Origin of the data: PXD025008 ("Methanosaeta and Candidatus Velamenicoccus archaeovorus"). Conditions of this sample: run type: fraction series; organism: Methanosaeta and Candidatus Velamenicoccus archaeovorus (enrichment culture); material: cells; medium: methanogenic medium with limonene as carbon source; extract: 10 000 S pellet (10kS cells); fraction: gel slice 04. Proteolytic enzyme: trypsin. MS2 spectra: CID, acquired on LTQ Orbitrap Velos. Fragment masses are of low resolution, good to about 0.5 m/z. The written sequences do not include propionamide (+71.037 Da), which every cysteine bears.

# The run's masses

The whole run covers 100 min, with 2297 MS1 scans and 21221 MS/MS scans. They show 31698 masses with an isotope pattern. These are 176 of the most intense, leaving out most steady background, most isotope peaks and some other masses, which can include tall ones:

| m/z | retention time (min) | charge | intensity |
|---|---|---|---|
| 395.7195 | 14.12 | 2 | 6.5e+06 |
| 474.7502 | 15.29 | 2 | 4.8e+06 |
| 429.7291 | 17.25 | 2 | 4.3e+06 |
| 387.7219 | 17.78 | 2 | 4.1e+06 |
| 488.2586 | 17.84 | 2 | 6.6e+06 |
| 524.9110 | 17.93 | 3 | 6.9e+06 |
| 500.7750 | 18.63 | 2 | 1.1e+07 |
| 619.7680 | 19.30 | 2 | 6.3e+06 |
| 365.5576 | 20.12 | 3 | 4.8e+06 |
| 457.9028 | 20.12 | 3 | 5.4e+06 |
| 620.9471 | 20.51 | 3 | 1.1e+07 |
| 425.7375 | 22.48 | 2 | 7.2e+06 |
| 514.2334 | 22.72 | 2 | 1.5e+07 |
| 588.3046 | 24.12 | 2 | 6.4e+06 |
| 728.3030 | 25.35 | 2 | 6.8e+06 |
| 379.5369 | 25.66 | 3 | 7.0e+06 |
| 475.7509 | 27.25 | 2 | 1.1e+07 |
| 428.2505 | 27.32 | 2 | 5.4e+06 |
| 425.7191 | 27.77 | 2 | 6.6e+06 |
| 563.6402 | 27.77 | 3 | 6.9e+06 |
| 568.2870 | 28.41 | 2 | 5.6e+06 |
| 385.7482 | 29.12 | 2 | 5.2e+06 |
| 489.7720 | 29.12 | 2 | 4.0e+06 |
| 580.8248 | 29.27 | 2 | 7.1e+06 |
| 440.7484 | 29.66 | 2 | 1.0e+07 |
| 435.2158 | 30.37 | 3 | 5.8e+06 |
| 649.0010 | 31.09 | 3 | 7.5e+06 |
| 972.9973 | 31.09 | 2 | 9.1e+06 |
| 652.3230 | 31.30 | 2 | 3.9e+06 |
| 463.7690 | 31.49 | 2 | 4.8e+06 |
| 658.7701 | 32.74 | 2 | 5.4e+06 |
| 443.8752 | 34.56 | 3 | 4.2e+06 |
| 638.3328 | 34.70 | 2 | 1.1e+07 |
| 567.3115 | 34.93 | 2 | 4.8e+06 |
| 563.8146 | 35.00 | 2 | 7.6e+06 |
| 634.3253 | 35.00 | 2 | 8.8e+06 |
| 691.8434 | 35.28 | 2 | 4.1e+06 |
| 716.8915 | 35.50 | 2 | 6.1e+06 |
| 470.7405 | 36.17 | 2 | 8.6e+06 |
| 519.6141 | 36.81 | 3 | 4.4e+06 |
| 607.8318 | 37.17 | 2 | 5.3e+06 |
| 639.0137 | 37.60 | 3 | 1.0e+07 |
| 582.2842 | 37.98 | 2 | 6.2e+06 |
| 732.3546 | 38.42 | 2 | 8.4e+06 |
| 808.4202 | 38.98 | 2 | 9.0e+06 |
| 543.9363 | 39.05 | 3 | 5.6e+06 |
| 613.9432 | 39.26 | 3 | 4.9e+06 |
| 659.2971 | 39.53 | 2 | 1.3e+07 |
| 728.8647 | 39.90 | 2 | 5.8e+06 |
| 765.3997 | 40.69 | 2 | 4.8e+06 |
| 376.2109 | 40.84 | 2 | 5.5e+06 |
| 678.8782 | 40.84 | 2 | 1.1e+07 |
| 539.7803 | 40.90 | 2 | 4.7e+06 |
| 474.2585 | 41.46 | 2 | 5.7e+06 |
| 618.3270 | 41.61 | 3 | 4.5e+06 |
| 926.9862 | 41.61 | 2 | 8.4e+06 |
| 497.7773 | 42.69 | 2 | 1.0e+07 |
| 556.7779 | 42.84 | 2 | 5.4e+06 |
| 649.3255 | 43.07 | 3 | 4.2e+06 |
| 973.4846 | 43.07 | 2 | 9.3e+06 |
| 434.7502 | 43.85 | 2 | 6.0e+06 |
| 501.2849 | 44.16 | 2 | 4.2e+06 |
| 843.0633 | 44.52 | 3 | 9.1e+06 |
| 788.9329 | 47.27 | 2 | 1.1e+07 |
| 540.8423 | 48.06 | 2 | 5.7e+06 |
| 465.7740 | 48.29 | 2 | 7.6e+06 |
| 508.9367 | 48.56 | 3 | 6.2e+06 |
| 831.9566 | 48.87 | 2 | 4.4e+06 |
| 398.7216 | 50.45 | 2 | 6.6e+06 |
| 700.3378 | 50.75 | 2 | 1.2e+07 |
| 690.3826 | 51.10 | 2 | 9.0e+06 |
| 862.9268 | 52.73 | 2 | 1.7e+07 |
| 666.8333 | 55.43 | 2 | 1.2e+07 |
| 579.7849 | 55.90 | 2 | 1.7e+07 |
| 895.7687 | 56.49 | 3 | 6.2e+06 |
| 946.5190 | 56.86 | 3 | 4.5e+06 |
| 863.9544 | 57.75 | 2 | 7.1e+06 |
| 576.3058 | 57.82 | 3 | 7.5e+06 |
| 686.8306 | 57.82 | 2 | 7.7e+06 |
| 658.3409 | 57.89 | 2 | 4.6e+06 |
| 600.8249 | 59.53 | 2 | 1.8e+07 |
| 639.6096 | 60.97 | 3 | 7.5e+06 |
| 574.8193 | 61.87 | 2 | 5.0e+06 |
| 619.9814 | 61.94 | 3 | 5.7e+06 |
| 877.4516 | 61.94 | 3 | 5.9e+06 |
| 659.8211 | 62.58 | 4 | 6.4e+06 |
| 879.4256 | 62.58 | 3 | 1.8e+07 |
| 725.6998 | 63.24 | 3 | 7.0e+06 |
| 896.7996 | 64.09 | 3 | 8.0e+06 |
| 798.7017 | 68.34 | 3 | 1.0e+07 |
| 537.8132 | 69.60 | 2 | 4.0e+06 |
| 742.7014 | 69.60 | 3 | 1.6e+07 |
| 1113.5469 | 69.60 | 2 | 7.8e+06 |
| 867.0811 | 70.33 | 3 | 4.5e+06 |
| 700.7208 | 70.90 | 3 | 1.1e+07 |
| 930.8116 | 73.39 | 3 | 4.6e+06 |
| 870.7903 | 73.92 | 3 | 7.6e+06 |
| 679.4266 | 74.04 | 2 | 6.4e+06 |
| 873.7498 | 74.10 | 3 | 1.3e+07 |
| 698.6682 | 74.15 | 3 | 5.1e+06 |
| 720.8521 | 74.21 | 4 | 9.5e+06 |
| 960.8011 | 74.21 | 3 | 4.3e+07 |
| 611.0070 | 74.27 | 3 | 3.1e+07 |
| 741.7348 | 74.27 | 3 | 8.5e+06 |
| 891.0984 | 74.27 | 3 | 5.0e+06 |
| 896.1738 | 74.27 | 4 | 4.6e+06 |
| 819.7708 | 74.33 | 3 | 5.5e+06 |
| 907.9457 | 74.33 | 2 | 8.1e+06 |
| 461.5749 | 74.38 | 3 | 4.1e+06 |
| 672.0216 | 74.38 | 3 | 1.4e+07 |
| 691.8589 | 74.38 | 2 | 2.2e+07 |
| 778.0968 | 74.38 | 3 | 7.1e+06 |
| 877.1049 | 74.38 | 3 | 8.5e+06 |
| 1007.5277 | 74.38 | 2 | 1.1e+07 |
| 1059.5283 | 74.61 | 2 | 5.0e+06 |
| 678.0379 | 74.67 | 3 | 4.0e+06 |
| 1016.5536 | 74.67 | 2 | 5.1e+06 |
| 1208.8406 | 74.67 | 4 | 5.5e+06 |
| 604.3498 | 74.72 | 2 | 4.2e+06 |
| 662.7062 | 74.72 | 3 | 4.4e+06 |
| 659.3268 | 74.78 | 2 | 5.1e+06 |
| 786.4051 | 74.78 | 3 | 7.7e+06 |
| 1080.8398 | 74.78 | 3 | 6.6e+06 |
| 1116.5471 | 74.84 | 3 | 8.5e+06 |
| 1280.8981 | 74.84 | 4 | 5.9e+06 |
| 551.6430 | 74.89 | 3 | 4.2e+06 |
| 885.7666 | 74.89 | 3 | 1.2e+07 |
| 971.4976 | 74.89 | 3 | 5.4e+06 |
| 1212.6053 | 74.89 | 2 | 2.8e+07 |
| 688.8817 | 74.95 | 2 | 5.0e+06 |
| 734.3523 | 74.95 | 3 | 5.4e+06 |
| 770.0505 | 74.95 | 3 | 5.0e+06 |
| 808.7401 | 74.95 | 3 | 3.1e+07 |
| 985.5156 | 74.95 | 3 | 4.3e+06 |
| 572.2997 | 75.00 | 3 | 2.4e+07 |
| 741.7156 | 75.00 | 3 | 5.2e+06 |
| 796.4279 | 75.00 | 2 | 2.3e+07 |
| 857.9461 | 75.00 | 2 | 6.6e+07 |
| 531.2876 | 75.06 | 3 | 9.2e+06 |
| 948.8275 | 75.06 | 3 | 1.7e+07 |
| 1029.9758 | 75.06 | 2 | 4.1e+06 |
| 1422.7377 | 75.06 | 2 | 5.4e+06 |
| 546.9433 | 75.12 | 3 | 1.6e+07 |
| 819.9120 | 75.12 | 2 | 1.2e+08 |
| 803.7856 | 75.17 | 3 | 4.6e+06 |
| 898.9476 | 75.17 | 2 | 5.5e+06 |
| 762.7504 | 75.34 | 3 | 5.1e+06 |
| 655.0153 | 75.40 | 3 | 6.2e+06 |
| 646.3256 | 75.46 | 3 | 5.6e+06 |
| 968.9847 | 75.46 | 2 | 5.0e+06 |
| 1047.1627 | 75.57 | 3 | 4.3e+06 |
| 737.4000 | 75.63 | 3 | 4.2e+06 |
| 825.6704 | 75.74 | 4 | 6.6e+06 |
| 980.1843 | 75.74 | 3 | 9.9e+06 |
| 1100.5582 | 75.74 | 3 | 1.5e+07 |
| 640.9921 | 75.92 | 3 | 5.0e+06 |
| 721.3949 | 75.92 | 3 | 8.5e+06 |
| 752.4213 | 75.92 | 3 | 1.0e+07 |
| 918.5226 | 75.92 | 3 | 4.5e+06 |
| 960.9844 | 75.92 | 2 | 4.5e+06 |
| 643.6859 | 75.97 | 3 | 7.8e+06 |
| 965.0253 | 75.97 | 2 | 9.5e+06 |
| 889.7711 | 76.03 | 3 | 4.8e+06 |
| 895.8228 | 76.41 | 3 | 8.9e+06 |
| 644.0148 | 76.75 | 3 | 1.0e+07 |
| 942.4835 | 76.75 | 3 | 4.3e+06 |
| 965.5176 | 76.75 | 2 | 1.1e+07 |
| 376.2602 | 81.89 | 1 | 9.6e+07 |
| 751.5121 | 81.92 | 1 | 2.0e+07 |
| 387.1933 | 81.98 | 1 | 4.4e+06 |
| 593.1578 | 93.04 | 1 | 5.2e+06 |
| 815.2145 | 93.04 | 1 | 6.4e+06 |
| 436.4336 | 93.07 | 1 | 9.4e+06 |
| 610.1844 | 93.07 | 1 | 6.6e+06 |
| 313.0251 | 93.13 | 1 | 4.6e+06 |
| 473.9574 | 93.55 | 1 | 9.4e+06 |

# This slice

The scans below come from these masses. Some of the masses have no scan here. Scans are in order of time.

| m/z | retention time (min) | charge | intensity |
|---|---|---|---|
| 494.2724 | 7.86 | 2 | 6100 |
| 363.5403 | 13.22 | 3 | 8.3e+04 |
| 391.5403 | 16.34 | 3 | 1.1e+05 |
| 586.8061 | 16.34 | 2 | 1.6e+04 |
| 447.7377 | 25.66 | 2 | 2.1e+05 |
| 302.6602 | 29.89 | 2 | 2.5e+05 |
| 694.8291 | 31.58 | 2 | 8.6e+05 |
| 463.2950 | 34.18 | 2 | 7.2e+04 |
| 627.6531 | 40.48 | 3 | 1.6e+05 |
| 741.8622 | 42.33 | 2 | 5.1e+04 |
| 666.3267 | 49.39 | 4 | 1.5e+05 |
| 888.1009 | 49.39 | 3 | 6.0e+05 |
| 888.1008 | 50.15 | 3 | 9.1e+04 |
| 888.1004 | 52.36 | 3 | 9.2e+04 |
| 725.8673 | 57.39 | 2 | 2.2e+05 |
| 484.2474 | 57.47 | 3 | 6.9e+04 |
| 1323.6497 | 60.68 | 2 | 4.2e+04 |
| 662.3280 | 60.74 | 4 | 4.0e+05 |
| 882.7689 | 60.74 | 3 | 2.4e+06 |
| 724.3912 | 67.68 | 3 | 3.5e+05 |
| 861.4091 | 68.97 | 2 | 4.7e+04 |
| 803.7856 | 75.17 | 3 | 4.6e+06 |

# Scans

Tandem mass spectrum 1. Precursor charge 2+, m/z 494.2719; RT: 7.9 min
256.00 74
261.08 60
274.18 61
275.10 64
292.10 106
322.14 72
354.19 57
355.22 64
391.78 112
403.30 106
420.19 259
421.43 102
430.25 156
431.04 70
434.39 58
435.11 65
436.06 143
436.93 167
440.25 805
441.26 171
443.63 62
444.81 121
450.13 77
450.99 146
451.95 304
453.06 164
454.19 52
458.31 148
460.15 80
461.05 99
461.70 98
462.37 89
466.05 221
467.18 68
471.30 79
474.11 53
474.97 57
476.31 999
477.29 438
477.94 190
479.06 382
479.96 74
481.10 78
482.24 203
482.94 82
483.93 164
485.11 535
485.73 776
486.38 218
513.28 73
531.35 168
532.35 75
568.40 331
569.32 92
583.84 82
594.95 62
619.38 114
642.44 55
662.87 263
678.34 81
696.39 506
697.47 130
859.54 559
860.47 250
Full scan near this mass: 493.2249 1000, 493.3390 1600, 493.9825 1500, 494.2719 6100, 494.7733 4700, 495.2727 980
Peak annotations: y4 at 440.25, y5 +Q at 568.40, y6 +Q at 696.39, y7 +Y at 859.54, y7^2+ at 430.25, b2 +KY at 292.10, b3 +Q at 420.19, b2-H2O at 274.18, b2-NH3 at 275.10, b3-NH3 at 403.30, b4-NH3 at 531.35, p-H2O^2+ at 485.73, y4 isotope at 441.26, b4-NH3 isotope at 532.35, y5 isotope at 569.32, y6 isotope at 697.47, y7 isotope at 860.47
Candidates:
- KYQQPPAR, 0.65

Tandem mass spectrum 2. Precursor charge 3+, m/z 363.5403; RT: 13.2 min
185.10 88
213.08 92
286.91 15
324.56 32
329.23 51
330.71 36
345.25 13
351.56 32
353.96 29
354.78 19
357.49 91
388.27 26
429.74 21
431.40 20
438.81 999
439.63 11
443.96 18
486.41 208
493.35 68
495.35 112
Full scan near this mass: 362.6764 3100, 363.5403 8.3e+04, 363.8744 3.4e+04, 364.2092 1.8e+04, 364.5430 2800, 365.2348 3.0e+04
Peak annotations: y8^2+ at 388.27, y9^2+ +T at 438.81, y10^2+ +L at 495.35, b2 +VL at 213.08, y9-H2O^2+ at 429.74, y10-H2O^2+ at 486.41, a2 at 185.10, p-H2O^3+ at 357.49
Candidates:
- VLTDAAASGKR, 0.90

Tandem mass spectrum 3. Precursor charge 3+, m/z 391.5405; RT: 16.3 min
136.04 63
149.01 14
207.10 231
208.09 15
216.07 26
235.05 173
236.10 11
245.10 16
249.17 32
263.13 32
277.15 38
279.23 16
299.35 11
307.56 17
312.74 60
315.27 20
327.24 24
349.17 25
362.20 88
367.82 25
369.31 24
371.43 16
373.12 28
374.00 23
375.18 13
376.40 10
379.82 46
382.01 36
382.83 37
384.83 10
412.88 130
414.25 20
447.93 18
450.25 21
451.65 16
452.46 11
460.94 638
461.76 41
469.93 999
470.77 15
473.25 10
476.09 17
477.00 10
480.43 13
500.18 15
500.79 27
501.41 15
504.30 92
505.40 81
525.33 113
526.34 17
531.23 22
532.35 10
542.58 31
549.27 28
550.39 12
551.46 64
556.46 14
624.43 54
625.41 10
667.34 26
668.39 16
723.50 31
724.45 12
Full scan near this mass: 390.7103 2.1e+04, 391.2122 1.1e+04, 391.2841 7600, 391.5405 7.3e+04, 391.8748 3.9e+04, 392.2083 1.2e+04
Peak annotations: y5 at 525.33, y5^2+ at 263.13, y6 +V at 624.43, y6^2+ at 312.74, y7 +V at 723.50, y7^2+ at 362.20, y8^2+ +T at 412.88, y9^2+ +N at 469.93, y10^2+ +Y at 551.46, b2 +AY at 235.05, b3 +N at 349.17, b4 +T at 450.25, b5 +V at 549.27, y9-H2O^2+ at 460.94, a2 at 207.10, Imm-Y at 136.04, y5 isotope at 526.34, b5 isotope at 550.39, y6 isotope at 625.41, y7 isotope at 724.45
Candidates:
- AYNTVVPHSGK, 0.99

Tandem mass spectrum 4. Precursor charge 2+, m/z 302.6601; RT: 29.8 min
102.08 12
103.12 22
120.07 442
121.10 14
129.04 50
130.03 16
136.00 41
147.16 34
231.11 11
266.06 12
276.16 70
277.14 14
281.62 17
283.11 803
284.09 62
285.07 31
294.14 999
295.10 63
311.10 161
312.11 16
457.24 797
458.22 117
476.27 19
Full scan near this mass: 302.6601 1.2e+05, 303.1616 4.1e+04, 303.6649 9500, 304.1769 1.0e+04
Peak annotations: no ion series assigned
Candidates: unassigned

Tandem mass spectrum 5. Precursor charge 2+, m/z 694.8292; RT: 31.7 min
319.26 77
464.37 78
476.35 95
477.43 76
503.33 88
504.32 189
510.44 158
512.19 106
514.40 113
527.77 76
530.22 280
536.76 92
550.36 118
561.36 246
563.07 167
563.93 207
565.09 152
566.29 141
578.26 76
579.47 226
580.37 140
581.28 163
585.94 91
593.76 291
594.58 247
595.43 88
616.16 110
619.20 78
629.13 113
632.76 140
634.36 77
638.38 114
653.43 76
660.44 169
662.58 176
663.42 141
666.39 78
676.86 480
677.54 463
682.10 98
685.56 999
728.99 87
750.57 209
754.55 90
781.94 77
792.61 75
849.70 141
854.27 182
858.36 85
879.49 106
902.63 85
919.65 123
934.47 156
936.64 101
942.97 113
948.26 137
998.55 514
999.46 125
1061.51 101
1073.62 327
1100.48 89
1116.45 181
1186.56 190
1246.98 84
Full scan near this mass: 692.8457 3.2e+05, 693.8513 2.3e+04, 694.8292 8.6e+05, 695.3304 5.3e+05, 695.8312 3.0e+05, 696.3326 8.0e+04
Peak annotations: no ion series assigned
Candidates: none found

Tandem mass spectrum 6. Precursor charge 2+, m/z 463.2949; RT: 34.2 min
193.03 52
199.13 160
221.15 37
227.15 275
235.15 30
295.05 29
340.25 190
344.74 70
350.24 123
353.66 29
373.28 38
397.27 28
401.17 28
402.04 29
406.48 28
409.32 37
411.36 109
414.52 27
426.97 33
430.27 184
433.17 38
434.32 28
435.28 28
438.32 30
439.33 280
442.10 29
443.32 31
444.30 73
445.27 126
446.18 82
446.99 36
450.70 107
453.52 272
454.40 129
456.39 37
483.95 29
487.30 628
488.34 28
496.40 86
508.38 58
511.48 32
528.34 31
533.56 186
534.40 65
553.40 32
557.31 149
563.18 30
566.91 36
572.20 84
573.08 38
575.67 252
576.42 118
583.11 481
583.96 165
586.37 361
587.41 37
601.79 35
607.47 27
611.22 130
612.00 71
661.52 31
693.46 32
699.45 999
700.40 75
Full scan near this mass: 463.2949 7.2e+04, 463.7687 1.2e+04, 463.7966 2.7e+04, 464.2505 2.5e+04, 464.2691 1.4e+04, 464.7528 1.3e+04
Peak annotations: y3 +PTR at 373.28, y4 +G at 430.27, y5 +G at 487.30, y6 +V at 586.37, y7 +L at 699.45, y7^2+ at 350.24, b2 +II at 227.15, b3 +L at 340.25, b4 +V at 439.33, b5 +G at 496.40, b6 +G at 553.40, a2 at 199.13, a4 at 411.36, y5 isotope at 488.34, y6 isotope at 587.41, y7 isotope at 700.40
Candidates:
- IILVGGPTR, 0.99

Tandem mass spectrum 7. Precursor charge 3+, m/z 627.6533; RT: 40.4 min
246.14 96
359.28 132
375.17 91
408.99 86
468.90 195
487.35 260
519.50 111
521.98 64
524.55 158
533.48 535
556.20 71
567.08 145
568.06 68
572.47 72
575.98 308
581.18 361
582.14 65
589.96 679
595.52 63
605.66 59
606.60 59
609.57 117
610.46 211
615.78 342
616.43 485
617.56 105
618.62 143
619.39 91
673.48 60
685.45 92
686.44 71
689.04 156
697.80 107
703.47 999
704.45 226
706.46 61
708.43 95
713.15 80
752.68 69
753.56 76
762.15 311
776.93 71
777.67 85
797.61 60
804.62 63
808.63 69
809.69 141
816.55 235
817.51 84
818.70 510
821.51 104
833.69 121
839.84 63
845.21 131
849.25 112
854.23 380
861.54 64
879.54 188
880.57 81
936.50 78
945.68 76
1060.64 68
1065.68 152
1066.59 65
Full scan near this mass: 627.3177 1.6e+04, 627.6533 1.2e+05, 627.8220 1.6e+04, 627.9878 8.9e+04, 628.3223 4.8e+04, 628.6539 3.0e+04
Peak annotations: y2 +AR at 246.14, y3 +L at 359.28, y4 +Q at 487.35, y5 +E at 616.43, y6 +S at 703.47, y7 +L at 816.55, y7^2+ at 408.99, y8 +E at 945.68, y9 +D at 1060.64, y15^2+ at 849.25, b7 at 708.43, b8 +I at 821.51, b9 +D at 936.50, b9^2+ at 468.90, b10 +E at 1065.68, b10^2+ at 533.48, b11^2+ +L at 589.96, b13^2+ +SE at 697.80, b14^2+ +Q at 762.15, b15^2+ +L at 818.70, b16^2+ +A at 854.23, y6-H2O at 685.45, y9-H2O^2+ at 521.98, b10-H2O^2+ at 524.55, b13-H2O^2+ at 689.04, b15-H2O^2+ at 809.69, b16-H2O^2+ at 845.21, y5 isotope at 617.56, y6 isotope at 704.45, y7 isotope at 817.51, b10 isotope at 1066.59
Candidates:
- IASHQGNIDELSEQLAR, 0.99

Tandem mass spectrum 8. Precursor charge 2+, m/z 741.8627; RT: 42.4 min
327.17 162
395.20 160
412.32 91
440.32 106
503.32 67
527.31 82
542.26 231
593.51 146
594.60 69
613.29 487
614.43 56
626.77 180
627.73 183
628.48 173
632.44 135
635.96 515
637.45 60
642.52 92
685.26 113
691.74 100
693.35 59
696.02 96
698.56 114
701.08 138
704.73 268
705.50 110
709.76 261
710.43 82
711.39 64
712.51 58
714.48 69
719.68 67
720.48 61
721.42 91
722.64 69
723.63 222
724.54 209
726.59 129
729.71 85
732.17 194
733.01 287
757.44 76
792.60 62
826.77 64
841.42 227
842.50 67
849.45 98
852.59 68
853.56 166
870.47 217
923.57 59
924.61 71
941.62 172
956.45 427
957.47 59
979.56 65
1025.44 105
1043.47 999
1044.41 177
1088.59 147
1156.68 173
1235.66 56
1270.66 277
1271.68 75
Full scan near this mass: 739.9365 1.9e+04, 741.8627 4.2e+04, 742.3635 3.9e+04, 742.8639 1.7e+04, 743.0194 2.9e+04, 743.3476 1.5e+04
Peak annotations: y3 +TM[+15.9949]K at 395.20, y4 +M[+15.9949] at 542.26, y5 +A at 613.29, y7 +DI at 841.42, y8 +D at 956.45, y9 +S at 1043.47, y10 +L at 1156.68, y11 +N at 1270.66, y11^2+ at 635.96, y12^2+ +V at 685.26, b3 +IVN at 327.17, b4 +L at 440.32, b5 +S at 527.31, b6 +D at 642.52, b7 +D at 757.44, b8 +I at 870.47, b9 +A at 941.62, b10 +M[+15.9949] at 1088.59, y9-H2O at 1025.44, b8-H2O at 852.59, b8-NH3 at 853.56, b9-H2O at 923.57, b9-NH3 at 924.61, a4 at 412.32, p-H2O^2+ at 733.01, y8 isotope at 957.47, y9 isotope at 1044.41, y11 isotope at 1271.68
Candidates:
- IVNLSDDIAM[+15.9949]TM[+15.9949]K, 0.99

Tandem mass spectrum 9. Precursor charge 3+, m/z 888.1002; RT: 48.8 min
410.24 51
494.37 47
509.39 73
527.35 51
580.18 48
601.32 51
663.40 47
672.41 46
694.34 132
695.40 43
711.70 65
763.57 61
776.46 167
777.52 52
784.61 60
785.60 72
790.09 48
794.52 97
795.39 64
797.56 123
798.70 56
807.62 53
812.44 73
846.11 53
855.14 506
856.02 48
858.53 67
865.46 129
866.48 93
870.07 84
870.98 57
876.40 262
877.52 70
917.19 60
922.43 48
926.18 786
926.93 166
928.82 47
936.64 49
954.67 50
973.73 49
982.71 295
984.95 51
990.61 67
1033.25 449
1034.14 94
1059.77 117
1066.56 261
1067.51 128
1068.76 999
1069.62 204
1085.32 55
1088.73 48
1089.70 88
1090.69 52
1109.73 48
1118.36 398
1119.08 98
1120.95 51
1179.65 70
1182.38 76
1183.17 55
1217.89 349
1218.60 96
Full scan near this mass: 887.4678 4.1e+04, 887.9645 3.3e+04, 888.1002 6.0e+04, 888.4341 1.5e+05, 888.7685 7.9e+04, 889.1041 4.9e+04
Peak annotations: y4 at 494.37, y6 +AE at 694.34, y7 +I at 807.62, y8 +D at 922.43, y10 +GS at 1066.56, y11 +I at 1179.65, y15^2+ at 797.56, y16^2+ +N[+0.9840] at 855.14, y18^2+ +AA at 926.18, y19^2+ +I at 982.71, y20^2+ +T at 1033.25, y21^2+ +A at 1068.76, y22^2+ +V at 1118.36, y24^2+ +AQ at 1217.89, b5 at 527.35, b10 at 954.67, b22^2+ at 1085.32, y21-H2O^2+ at 1059.77, b4-H2O at 410.24, b5-H2O at 509.39, b8-H2O at 794.52, b9-H2O at 865.46, b10-H2O at 936.64, y6 isotope at 695.40, y10 isotope at 1067.51
Candidates:
- EVAQVATIAAN[+0.9840]GDNKIGSDIAEAM[+15.9949]EK, 0.98

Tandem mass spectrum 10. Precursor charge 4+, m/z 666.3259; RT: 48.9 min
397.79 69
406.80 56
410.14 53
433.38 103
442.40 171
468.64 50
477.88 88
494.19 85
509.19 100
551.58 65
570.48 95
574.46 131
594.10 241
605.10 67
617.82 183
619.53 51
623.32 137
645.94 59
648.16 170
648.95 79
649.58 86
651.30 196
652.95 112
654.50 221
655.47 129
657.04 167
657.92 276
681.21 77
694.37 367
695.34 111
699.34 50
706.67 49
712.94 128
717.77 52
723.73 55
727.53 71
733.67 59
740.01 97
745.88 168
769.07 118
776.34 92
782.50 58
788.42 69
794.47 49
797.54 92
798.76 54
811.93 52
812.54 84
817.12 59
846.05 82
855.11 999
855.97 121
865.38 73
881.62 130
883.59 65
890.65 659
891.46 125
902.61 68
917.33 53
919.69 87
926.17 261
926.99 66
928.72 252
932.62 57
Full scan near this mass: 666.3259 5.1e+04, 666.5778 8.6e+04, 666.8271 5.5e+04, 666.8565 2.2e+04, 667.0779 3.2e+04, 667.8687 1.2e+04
Same neutral mass as scan 9, at another charge and at about the same time. Shared peaks include that scan's y4, y6, y15^2+, y16^2+ and y18^2+.
Peak annotations: y4 at 494.19, y5 +E at 623.32, y6 +A at 694.37, y12^2+ at 654.50, y14^2+ +DN at 769.07, y15^2+ +G at 797.54, y16^2+ +N[+0.9840] at 855.11, y17^2+ +A at 890.65, y18^2+ +A at 926.17, y21^3+ +ATI at 712.94, b7 at 699.34, b8 +I at 812.54, b9 +A at 883.59, b19^2+ at 928.72, b5-H2O at 509.19, b8-H2O at 794.47, y6 isotope at 695.34
Candidates:
- EVAQVATIAAN[+0.9840]GDNKIGSDIAEAM[+15.9949]EK, 0.85
- EVAQVATIAANGDN[+0.9840]KIGSDIAEAM[+15.9949]EK, 0.10
The peaks do not settle the modification site.

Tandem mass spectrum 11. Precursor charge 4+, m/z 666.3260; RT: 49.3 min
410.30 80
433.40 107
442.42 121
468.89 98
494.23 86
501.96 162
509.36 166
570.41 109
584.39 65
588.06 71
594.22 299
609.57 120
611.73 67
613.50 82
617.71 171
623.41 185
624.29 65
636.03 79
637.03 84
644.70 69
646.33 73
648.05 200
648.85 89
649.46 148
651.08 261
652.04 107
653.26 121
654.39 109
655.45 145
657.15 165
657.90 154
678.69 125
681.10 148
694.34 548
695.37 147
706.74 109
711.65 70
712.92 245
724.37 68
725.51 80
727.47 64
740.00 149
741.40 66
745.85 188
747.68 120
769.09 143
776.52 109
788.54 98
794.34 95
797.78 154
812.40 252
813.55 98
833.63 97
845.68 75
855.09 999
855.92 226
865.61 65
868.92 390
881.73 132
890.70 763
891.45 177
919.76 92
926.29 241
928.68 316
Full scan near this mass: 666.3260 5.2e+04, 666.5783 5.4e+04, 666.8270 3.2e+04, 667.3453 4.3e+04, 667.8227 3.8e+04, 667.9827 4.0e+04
Same precursor as scan 10 and at about the same time. Shared peaks include that scan's b19^2+, y4, y5, y6, y14^2+, y16^2+, y17^2+ and y18^2+.
Peak annotations: y4 at 494.23, y5 +E at 623.41, y6 +A at 694.34, y13^2+ at 711.65, y14^2+ +D at 769.09, y16^2+ +N[+0.9840]G at 855.09, y17^2+ +A at 890.70, y18^2+ +A at 926.29, b19^2+ at 928.68, b9-H2O at 865.61, b8 or y24^3+ at 812.40, y5 isotope at 624.29, y6 isotope at 695.37
Candidates:
- EVAQVATIAAN[+0.9840]GDNKIGSDIAEAM[+15.9949]EK, 0.65
- EVAQVATIAANGDN[+0.9840]KIGSDIAEAM[+15.9949]EK, 0.30
The peaks do not settle the modification site.

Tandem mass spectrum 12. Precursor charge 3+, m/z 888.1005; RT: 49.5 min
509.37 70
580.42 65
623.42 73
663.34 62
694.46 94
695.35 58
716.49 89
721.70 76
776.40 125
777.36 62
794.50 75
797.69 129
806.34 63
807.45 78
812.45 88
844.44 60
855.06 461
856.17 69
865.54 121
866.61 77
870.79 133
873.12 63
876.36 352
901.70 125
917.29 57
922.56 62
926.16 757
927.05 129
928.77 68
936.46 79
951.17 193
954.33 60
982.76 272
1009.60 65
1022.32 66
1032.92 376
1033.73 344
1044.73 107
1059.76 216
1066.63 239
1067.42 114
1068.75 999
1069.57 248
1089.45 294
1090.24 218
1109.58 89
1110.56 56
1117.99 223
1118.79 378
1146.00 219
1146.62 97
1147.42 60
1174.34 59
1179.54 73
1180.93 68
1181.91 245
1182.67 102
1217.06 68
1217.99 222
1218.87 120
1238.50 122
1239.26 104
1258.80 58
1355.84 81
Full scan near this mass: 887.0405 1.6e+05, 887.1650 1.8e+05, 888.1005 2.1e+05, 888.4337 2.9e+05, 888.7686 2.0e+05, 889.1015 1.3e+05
The same precursor as scan 9. Shared peaks include scan 9's y15^2+, y16^2+, y18^2+, y19^2+, y20^2+, y21^2+, y22^2+ and y24^2+.
Peak annotations: y5 at 623.42, y6 +A at 694.46, y7 +I at 807.45, y8 +D at 922.56, y9 +S at 1009.60, y10 +G at 1066.63, y11 +I at 1179.54, y15^2+ at 797.69, y16^2+ +N[+0.9840] at 855.06, y18^2+ +AA at 926.16, y19^2+ +I at 982.76, y20^2+ +T at 1032.92, y21^2+ +A at 1068.75, y22^2+ +V at 1117.99, y23^2+ +Q at 1181.91, y24^2+ +A at 1217.99, b8 at 812.45, b10 +AA at 954.33, b14 at 1355.84, b18^2+ at 870.79, b19^2+ +D at 928.77, b5-H2O at 509.37, b6-H2O at 580.42, b8-H2O at 794.50, b9-H2O at 865.54, b10-H2O at 936.46, b9-H2O isotope at 866.61
Candidates:
- EVAQVATIAAN[+0.9840]GDNKIGSDIAEAM[+15.9949]EK, 0.98

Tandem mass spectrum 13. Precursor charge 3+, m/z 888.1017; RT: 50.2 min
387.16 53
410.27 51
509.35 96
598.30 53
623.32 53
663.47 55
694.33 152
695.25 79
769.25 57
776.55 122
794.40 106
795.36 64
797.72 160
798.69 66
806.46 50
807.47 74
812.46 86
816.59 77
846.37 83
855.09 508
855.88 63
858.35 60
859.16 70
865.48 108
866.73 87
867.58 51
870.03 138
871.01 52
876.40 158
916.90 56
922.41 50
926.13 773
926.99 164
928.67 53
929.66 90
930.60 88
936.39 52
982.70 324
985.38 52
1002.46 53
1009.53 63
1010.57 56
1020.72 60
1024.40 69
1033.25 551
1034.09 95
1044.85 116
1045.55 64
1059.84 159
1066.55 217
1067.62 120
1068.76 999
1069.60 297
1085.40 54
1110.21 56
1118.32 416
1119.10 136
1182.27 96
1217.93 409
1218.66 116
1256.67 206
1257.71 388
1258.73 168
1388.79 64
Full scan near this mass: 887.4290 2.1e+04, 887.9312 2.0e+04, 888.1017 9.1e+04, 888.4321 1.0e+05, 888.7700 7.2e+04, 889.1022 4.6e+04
The same precursor as scan 12. Recurring here: that scan's y16^2+, y18^2+, y19^2+, y20^2+, y21^2+, y22^2+, y23^2+ and y24^2+.
Peak annotations: y5 at 623.32, y6 +A at 694.33, y7 +I at 807.47, y8 +D at 922.41, y9 +S at 1009.53, y10 +G at 1066.55, y15^2+ at 797.72, y16^2+ +N[+0.9840] at 855.09, y18^2+ +AA at 926.13, y19^2+ +I at 982.70, y20^2+ +T at 1033.25, y21^2+ +A at 1068.76, y22^2+ +V at 1118.32, y23^2+ +Q at 1182.27, y24^2+ +A at 1217.93, b6 at 598.30, b8 +TI at 812.46, b19^2+ at 928.67, b21^2+ +IA at 1020.72, b22^2+ +E at 1085.40, b4-H2O at 410.27, b5-H2O at 509.35, b8-H2O at 794.40, b9-H2O at 865.48, y16-NH3^2+ or y16-H2O^2+ at 846.37, y6 isotope at 695.25, y10 isotope at 1067.62
Candidates:
- EVAQVATIAAN[+0.9840]GDNKIGSDIAEAM[+15.9949]EK, 0.95

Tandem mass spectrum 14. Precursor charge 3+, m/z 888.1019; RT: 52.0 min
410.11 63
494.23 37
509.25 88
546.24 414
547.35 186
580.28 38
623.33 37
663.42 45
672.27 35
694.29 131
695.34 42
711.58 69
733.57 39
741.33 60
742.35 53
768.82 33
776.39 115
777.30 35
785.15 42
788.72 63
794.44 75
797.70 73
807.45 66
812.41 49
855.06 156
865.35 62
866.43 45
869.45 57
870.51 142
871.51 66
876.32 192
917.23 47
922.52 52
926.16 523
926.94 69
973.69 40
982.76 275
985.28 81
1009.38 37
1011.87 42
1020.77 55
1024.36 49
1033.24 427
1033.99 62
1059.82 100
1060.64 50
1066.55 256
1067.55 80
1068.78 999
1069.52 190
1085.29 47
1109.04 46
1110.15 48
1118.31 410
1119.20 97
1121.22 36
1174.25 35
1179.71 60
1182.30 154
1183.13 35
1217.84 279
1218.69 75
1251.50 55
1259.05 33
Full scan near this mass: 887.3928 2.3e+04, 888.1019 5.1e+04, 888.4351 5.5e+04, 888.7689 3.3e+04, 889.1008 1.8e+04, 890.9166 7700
The same precursor as scan 13, but 2 min later. The peaks in common include that scan's y16^2+, y18^2+, y19^2+, y20^2+, y21^2+, y22^2+, y23^2+ and y24^2+.
Peak annotations: y4 at 494.23, y5 +E at 623.33, y6 +A at 694.29, y7 +I at 807.45, y8 +D at 922.52, y9 +S at 1009.38, y10 +G at 1066.55, y11 +I at 1179.71, y13^2+ +NK at 711.58, y14^2+ +D at 768.82, y16^2+ +N[+0.9840]G at 855.06, y18^2+ +AA at 926.16, y19^2+ +I at 982.76, y20^2+ +T at 1033.24, y21^2+ +A at 1068.78, y22^2+ +V at 1118.31, y23^2+ +Q at 1182.30, y24^2+ +A at 1217.84, b8 at 812.41, b11 +AAN[+0.9840] at 1069.52, b20^2+ at 985.28, b5-H2O at 509.25, b6-H2O at 580.28, b8-H2O at 794.44, y21-H2O^2+ or y21-NH3^2+ at 1059.82, y6 isotope at 695.34, y10 isotope at 1067.55
Candidates:
- EVAQVATIAAN[+0.9840]GDNKIGSDIAEAM[+15.9949]EK, 0.98

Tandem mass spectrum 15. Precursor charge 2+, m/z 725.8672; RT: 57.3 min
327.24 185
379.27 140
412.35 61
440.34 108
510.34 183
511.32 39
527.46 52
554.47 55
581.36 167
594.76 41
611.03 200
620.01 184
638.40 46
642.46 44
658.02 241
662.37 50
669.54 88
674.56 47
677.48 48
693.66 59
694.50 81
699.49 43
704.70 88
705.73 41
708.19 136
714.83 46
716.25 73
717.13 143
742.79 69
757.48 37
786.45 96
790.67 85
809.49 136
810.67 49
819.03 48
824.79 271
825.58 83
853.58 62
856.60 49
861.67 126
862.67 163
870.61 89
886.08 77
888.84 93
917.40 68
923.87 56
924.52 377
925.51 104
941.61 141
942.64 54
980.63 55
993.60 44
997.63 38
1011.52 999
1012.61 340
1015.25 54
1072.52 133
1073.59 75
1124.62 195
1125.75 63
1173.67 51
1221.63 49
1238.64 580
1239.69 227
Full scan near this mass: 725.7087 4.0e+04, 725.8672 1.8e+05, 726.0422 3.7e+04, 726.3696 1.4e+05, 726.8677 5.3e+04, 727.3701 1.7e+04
Against scan 8, the neutral mass is about 31.99 Da lighter. Recurring here: scan 8's b3, b4, b5, b6, b7, b8 and b9. Shifted by that mass: that scan's y5 to 581.36, y7 to 809.49, y8 to 924.52, y9 to 1011.52, y10 to 1124.62.
Peak annotations: y3 +TMK at 379.27, y5 +AM at 581.36, y6 +I at 694.50, y7 +D at 809.49, y8 +D at 924.52, y9 +S at 1011.52, y10 +L at 1124.62, y11 +N at 1238.64, y11^2+ at 620.01, y12^2+ +V at 669.54, b3 +IVN at 327.24, b4 +L at 440.34, b5 +S at 527.46, b6 +D at 642.46, b7 +D at 757.48, b8 +I at 870.61, b9 +A at 941.61, b10 +M at 1072.52, b11 +T at 1173.67, y6-NH3 at 677.48, y9-H2O at 993.60, y11-NH3 at 1221.63, y11-H2O^2+ at 611.03, b8-NH3 at 853.58, a4 at 412.35, y4 or b5-NH3 at 510.34, p-H2O^2+ at 717.13, y7 isotope at 810.67, y8 isotope at 925.51, b9 isotope at 942.64, y9 isotope at 1012.61, b10 isotope at 1073.59, y10 isotope at 1125.75, y11 isotope at 1239.69
Candidates:
- IVNLSDDIAMTMK, 0.99

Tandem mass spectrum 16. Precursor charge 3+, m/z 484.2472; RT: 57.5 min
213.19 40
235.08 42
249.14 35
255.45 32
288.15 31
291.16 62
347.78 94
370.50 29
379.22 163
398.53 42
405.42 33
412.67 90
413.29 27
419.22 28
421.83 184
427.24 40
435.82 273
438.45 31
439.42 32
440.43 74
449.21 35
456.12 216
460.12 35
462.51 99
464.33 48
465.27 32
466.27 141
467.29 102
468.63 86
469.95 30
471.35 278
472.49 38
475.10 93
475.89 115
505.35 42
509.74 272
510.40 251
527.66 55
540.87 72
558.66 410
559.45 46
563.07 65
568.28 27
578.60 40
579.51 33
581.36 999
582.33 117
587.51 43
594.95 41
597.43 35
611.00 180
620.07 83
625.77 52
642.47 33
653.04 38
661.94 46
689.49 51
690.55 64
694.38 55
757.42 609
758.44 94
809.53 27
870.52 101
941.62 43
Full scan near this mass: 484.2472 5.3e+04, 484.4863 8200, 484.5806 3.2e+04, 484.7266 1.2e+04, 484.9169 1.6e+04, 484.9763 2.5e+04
The same neutral mass as scan 15, in a different charge state and at about the same time. Shared peaks include scan 15's b7, b8, b9, y3, y5, y6, y7 and y11^2+.
Peak annotations: y3 +TMK at 379.22, y5 +AM at 581.36, y6 +I at 694.38, y6^2+ at 347.78, y7 +D at 809.53, y7^2+ at 405.42, y11^2+ at 620.07, b2 +IV at 213.19, b4 +NL at 440.43, b6 +SD at 642.47, b7 +D at 757.42, b8 +I at 870.52, b8^2+ at 435.82, b9 +A at 941.62, b9^2+ at 471.35, y11-H2O^2+ at 611.00, b9-H2O^2+ or y8^2+ at 462.51, y4 or b5-NH3 at 510.40, y5 isotope at 582.33, b7 isotope at 758.44
Candidates:
- IVNLSDDIAMTMK, 0.99

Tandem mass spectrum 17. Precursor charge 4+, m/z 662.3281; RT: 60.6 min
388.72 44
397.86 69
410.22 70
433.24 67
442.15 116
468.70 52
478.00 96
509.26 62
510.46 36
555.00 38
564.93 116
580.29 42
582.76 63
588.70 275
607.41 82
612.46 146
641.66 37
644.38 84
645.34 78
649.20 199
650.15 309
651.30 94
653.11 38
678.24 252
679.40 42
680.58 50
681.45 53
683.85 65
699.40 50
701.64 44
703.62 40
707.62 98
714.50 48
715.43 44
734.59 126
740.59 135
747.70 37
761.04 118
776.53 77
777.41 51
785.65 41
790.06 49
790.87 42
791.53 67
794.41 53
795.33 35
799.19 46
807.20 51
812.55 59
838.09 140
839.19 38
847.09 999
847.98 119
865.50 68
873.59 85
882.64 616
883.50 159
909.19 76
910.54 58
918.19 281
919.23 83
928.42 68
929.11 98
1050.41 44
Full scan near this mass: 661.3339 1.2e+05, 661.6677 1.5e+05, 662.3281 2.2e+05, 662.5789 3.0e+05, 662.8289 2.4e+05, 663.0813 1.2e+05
Relative to scan 10, the neutral mass is about 15.99 Da lighter. The peaks in common include that scan's b7, b8 and b19^2+. Shifted by that mass, divided by the ion's charge: that scan's y5 to 607.41, y6 to 678.24, y14^2+ to 761.04, y16^2+ to 847.09, y17^2+ to 882.64.
Peak annotations: y5 at 607.41, y6 +A at 678.24, y10 at 1050.41, y14^2+ at 761.04, y16^2+ +N[+0.9840]G at 847.09, y16^3+ at 564.93, y17^2+ +A at 882.64, y17^3+ at 588.70, y18^2+ +A at 918.19, y19^3+ +I at 650.15, y21^3+ +AT at 707.62, y22^3+ +V at 740.59, b7 at 699.40, b8 +I at 812.55, b19^2+ at 928.42, y16-H2O^2+ at 838.09, y17-H2O^2+ at 873.59, b4-H2O at 410.22, b5-H2O at 509.26, b6-H2O at 580.29, b8-H2O at 794.41, y4 or b10^2+ at 478.00, b13-H2O^2+ or y18^3+ at 612.46, y6 isotope at 679.40
Candidates:
- EVAQVATIAAN[+0.9840]GDNKIGSDIAEAMEK, 0.70
- EVAQVATIAANGDN[+0.9840]KIGSDIAEAMEK, 0.25
The peaks do not settle the modification site.

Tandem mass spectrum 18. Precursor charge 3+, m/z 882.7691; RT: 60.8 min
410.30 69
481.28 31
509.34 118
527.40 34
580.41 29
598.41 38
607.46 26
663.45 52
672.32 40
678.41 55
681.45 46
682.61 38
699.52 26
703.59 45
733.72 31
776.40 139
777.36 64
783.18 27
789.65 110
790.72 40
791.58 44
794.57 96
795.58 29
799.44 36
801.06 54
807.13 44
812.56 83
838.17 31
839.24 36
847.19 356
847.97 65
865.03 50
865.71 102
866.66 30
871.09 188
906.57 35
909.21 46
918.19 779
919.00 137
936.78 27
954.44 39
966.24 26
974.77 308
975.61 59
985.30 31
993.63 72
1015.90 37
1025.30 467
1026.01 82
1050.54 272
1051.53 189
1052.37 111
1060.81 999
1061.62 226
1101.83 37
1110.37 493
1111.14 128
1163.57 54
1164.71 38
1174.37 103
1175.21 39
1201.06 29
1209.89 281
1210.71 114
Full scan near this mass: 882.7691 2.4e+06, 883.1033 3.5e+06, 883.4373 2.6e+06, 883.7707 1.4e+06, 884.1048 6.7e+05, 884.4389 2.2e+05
Against scan 10, the neutral mass is about 15.99 Da lighter. Shared peaks include scan 10's b7 and b8. Shifted by that mass, divided by the ion's charge: that scan's y5 to 607.46, y15^2+ to 789.65, y16^2+ to 847.19, y18^2+ to 918.19.
Peak annotations: y5 at 607.46, y7 +IA at 791.58, y8 +D at 906.57, y9 +S at 993.63, y10 +G at 1050.54, y11 +I at 1163.57, y13^2+ +NK at 703.59, y15^2+ +GD at 789.65, y16^2+ +N[+0.9840] at 847.19, y18^2+ +AA at 918.19, y19^2+ +I at 974.77, y20^2+ +T at 1025.30, y21^2+ +A at 1060.81, y22^2+ +V at 1110.37, y23^2+ +Q at 1174.37, y24^2+ +A at 1209.89, b5 at 527.40, b6 +A at 598.41, b7 +T at 699.52, b8 +I at 812.56, b18^2+ at 871.09, b20^2+ +DI at 985.30, b4-H2O at 410.30, b5-H2O at 509.34, b6-H2O at 580.41, b7-H2O at 681.45, b8-H2O at 794.57, y10 isotope at 1051.53, y11 isotope at 1164.71
Candidates:
- EVAQVATIAAN[+0.9840]GDNKIGSDIAEAMEK, 0.85
- EVAQVATIAANGDN[+0.9840]KIGSDIAEAMEK, 0.10
The peaks do not settle the modification site.

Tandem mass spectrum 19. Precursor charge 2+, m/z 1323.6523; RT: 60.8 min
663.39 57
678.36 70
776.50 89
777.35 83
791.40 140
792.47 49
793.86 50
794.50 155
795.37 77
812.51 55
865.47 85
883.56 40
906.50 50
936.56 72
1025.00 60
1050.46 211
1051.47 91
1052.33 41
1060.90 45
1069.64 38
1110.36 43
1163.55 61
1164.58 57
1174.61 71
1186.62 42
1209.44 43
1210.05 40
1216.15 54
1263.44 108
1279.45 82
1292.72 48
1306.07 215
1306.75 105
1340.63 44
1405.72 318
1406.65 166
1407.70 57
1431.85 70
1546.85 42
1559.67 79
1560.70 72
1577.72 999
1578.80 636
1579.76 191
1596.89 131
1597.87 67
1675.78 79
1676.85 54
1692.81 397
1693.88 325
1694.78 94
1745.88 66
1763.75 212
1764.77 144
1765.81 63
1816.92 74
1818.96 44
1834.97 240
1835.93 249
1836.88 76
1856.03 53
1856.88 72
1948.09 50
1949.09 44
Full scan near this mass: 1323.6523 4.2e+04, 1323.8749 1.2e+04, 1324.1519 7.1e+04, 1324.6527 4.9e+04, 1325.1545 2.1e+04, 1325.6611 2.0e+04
The same neutral mass as scan 18, in a different charge state and at about the same time. Shared peaks include scan 18's b8, y7, y8, y10, y11 and y20^2+.
Peak annotations: y6 at 678.36, y7 +I at 791.40, y8 +D at 906.50, y10 +GS at 1050.46, y11 +I at 1163.55, y13 +NK at 1405.72, y15 +GD at 1577.72, y16 +N[+0.9840] at 1692.81, y17 +A at 1763.75, y18 +A at 1834.97, y20^2+ +TI at 1025.00, b8 at 812.51, b9 +A at 883.56, b11 +AN[+0.9840] at 1069.64, b16 at 1596.89, b19 +GSD at 1856.03, y15-H2O at 1559.67, y16-NH3 at 1675.78, y17-H2O at 1745.88, y18-H2O at 1816.92, b8-H2O at 794.50, b9-H2O at 865.47, b10-H2O at 936.56, y7 isotope at 792.47, y13 isotope at 1406.65, y15 isotope at 1578.80, b16 isotope at 1597.87, y16-NH3 isotope at 1676.85, y16 isotope at 1693.88, y17 isotope at 1764.77, y18 isotope at 1835.93, b19 isotope at 1856.88
Candidates:
- EVAQVATIAAN[+0.9840]GDNKIGSDIAEAMEK, 0.99

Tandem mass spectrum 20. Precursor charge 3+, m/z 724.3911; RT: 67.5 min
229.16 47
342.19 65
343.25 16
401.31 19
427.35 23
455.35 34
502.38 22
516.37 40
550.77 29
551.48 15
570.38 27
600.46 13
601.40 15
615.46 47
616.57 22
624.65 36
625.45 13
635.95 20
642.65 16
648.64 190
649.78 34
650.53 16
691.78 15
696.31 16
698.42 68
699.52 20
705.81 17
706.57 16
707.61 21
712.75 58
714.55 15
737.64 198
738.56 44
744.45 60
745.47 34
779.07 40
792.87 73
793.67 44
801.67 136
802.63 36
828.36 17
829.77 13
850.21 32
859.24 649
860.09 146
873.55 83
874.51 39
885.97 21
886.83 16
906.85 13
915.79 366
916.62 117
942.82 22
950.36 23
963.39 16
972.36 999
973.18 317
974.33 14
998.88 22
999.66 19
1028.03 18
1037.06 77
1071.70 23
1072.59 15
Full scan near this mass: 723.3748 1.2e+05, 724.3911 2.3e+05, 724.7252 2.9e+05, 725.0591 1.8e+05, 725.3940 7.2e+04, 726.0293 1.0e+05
Peak annotations: y4 at 516.37, y5 +V at 615.46, y6 +E at 744.45, y7 +E at 873.55, y9^2+ +KV at 550.77, y12^2+ +PEF at 737.64, y13^2+ +Q at 801.67, y14^2+ +D at 859.24, y15^2+ +I at 915.79, y16^2+ +L at 972.36, y16^3+ at 648.64, b2 +VE at 229.16, b3 +L at 342.19, b4 +I at 455.35, b5 +D at 570.38, b6 +Q at 698.42, b9 +PEF at 1071.70, b13^2+ at 779.07, b15^2+ +VD at 885.97, a4 at 427.35, y5 isotope at 616.57, b6 isotope at 699.52, y6 isotope at 745.47, y7 isotope at 874.51, b9 isotope at 1072.59
Candidates:
- VELIDQPEFKVEEVDLLR, 0.99

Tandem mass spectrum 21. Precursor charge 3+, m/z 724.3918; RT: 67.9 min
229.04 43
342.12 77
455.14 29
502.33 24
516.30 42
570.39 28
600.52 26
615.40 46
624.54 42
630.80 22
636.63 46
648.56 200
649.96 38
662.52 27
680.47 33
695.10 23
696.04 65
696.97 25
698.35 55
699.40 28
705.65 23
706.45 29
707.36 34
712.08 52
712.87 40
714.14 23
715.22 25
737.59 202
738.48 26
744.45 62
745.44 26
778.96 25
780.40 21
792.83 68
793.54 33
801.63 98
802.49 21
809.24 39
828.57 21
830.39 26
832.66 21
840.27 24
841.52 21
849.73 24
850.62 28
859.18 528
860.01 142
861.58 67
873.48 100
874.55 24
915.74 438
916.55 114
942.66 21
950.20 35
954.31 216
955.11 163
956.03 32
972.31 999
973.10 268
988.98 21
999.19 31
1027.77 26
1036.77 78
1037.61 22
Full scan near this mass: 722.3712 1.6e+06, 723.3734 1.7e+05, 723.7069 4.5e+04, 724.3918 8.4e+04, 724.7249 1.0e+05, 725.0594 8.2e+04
Same precursor as scan 20 and at about the same time. The peaks in common include that scan's y6, y7, y12^2+, y13^2+, y14^2+, y15^2+, y16^2+ and y16^3+.
Peak annotations: y4 at 516.30, y5 +V at 615.40, y6 +E at 744.45, y7 +E at 873.48, y12^2+ at 737.59, y13^2+ +Q at 801.63, y14^2+ +D at 859.18, y15^2+ +I at 915.74, y16^2+ +L at 972.31, y16^3+ at 648.56, b2 +VE at 229.04, b3 +L at 342.12, b5 +ID at 570.39, b6 +Q at 698.35, b11^2+ at 649.96, b13^2+ +EE at 778.96, b6 isotope at 699.40, y6 isotope at 745.44, y7 isotope at 874.55
Candidates:
- VELIDQPEFKVEEVDLLR, 0.99

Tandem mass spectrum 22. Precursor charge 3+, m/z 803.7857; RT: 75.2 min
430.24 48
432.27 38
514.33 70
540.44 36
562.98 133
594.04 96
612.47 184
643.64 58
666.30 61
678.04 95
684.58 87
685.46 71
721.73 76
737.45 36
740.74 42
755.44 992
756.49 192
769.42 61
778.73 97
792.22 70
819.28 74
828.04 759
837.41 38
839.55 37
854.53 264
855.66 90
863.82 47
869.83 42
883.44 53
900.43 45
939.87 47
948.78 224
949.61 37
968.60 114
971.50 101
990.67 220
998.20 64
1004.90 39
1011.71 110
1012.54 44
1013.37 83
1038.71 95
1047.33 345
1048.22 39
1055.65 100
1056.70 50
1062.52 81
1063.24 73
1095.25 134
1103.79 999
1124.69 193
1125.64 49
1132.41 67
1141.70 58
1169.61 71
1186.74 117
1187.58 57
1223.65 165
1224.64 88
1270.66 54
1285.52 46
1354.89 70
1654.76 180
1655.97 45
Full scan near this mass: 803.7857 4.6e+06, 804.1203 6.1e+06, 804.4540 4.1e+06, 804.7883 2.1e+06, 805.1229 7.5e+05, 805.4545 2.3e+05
Peak annotations: y4 at 430.24, y8 at 854.53, y9 +N at 968.60, y10 +S at 1055.65, y11 +M at 1186.74, y11^2+ at 594.04, y12^2+ +V at 643.64, y16^2+ at 863.82, y18^2+ +GL at 948.78, y19^2+ +E at 1013.37, y20^2+ +V at 1062.52, b5 at 514.33, b7 +GL at 684.58, b9 +AQ at 883.44, b10 +Q at 1011.71, b11 +I at 1124.69, b11^2+ at 562.98, b12 +V at 1223.65, b12^2+ at 612.47, b13 +M at 1354.89, b13^2+ at 678.04, b15^2+ +SN at 778.73, b19^2+ at 990.67, b20^2+ +L at 1047.33, b21^2+ +I at 1103.79, b22^2+ +G at 1132.41, y11-NH3 at 1169.61, b7-H2O at 666.30, b15-H2O^2+ at 769.42, y7 or b8 at 755.44, y15^2+ or b16^2+ at 828.04, b16 or y15 at 1654.76, y8 isotope at 855.66, b10 isotope at 1012.54, y10 isotope at 1056.70, b11 isotope at 1125.64, y11 isotope at 1187.58, b12 isotope at 1224.64
Candidates:
- TAIVEGLAQQIVMSNVPEVLIGK, 0.99

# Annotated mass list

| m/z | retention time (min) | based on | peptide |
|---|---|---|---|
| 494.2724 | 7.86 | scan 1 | KYQQPPAR (uncertain) |
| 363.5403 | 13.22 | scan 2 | VLTDAAASGKR |
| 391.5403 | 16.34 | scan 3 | AYNTVVPHSGK |
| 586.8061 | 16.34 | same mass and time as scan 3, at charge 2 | AYNTVVPHSGK |
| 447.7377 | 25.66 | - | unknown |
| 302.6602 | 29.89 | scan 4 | unknown |
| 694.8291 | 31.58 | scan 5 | unknown |
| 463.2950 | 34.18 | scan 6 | IILVGGPTR |
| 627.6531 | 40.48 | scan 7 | IASHQGNIDELSEQLAR |
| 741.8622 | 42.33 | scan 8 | IVNLSDDIAM[+15.9949]TM[+15.9949]K |
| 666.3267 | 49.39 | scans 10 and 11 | EVAQVATIAAN[+0.9840]GDNKIGSDIAEAM[+15.9949]EK (site uncertain) |
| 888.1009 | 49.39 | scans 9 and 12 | EVAQVATIAAN[+0.9840]GDNKIGSDIAEAM[+15.9949]EK |
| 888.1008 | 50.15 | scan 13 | EVAQVATIAAN[+0.9840]GDNKIGSDIAEAM[+15.9949]EK |
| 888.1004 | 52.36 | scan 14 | EVAQVATIAAN[+0.9840]GDNKIGSDIAEAM[+15.9949]EK |
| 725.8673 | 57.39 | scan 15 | IVNLSDDIAMTMK |
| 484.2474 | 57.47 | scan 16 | IVNLSDDIAMTMK |
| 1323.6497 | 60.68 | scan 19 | EVAQVATIAAN[+0.9840]GDNKIGSDIAEAMEK |
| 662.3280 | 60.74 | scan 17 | EVAQVATIAAN[+0.9840]GDNKIGSDIAEAMEK (site uncertain) |
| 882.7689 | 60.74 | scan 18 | EVAQVATIAAN[+0.9840]GDNKIGSDIAEAMEK (site uncertain) |
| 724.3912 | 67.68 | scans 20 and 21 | VELIDQPEFKVEEVDLLR |
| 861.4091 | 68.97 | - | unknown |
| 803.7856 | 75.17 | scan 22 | TAIVEGLAQQIVMSNVPEVLIGK |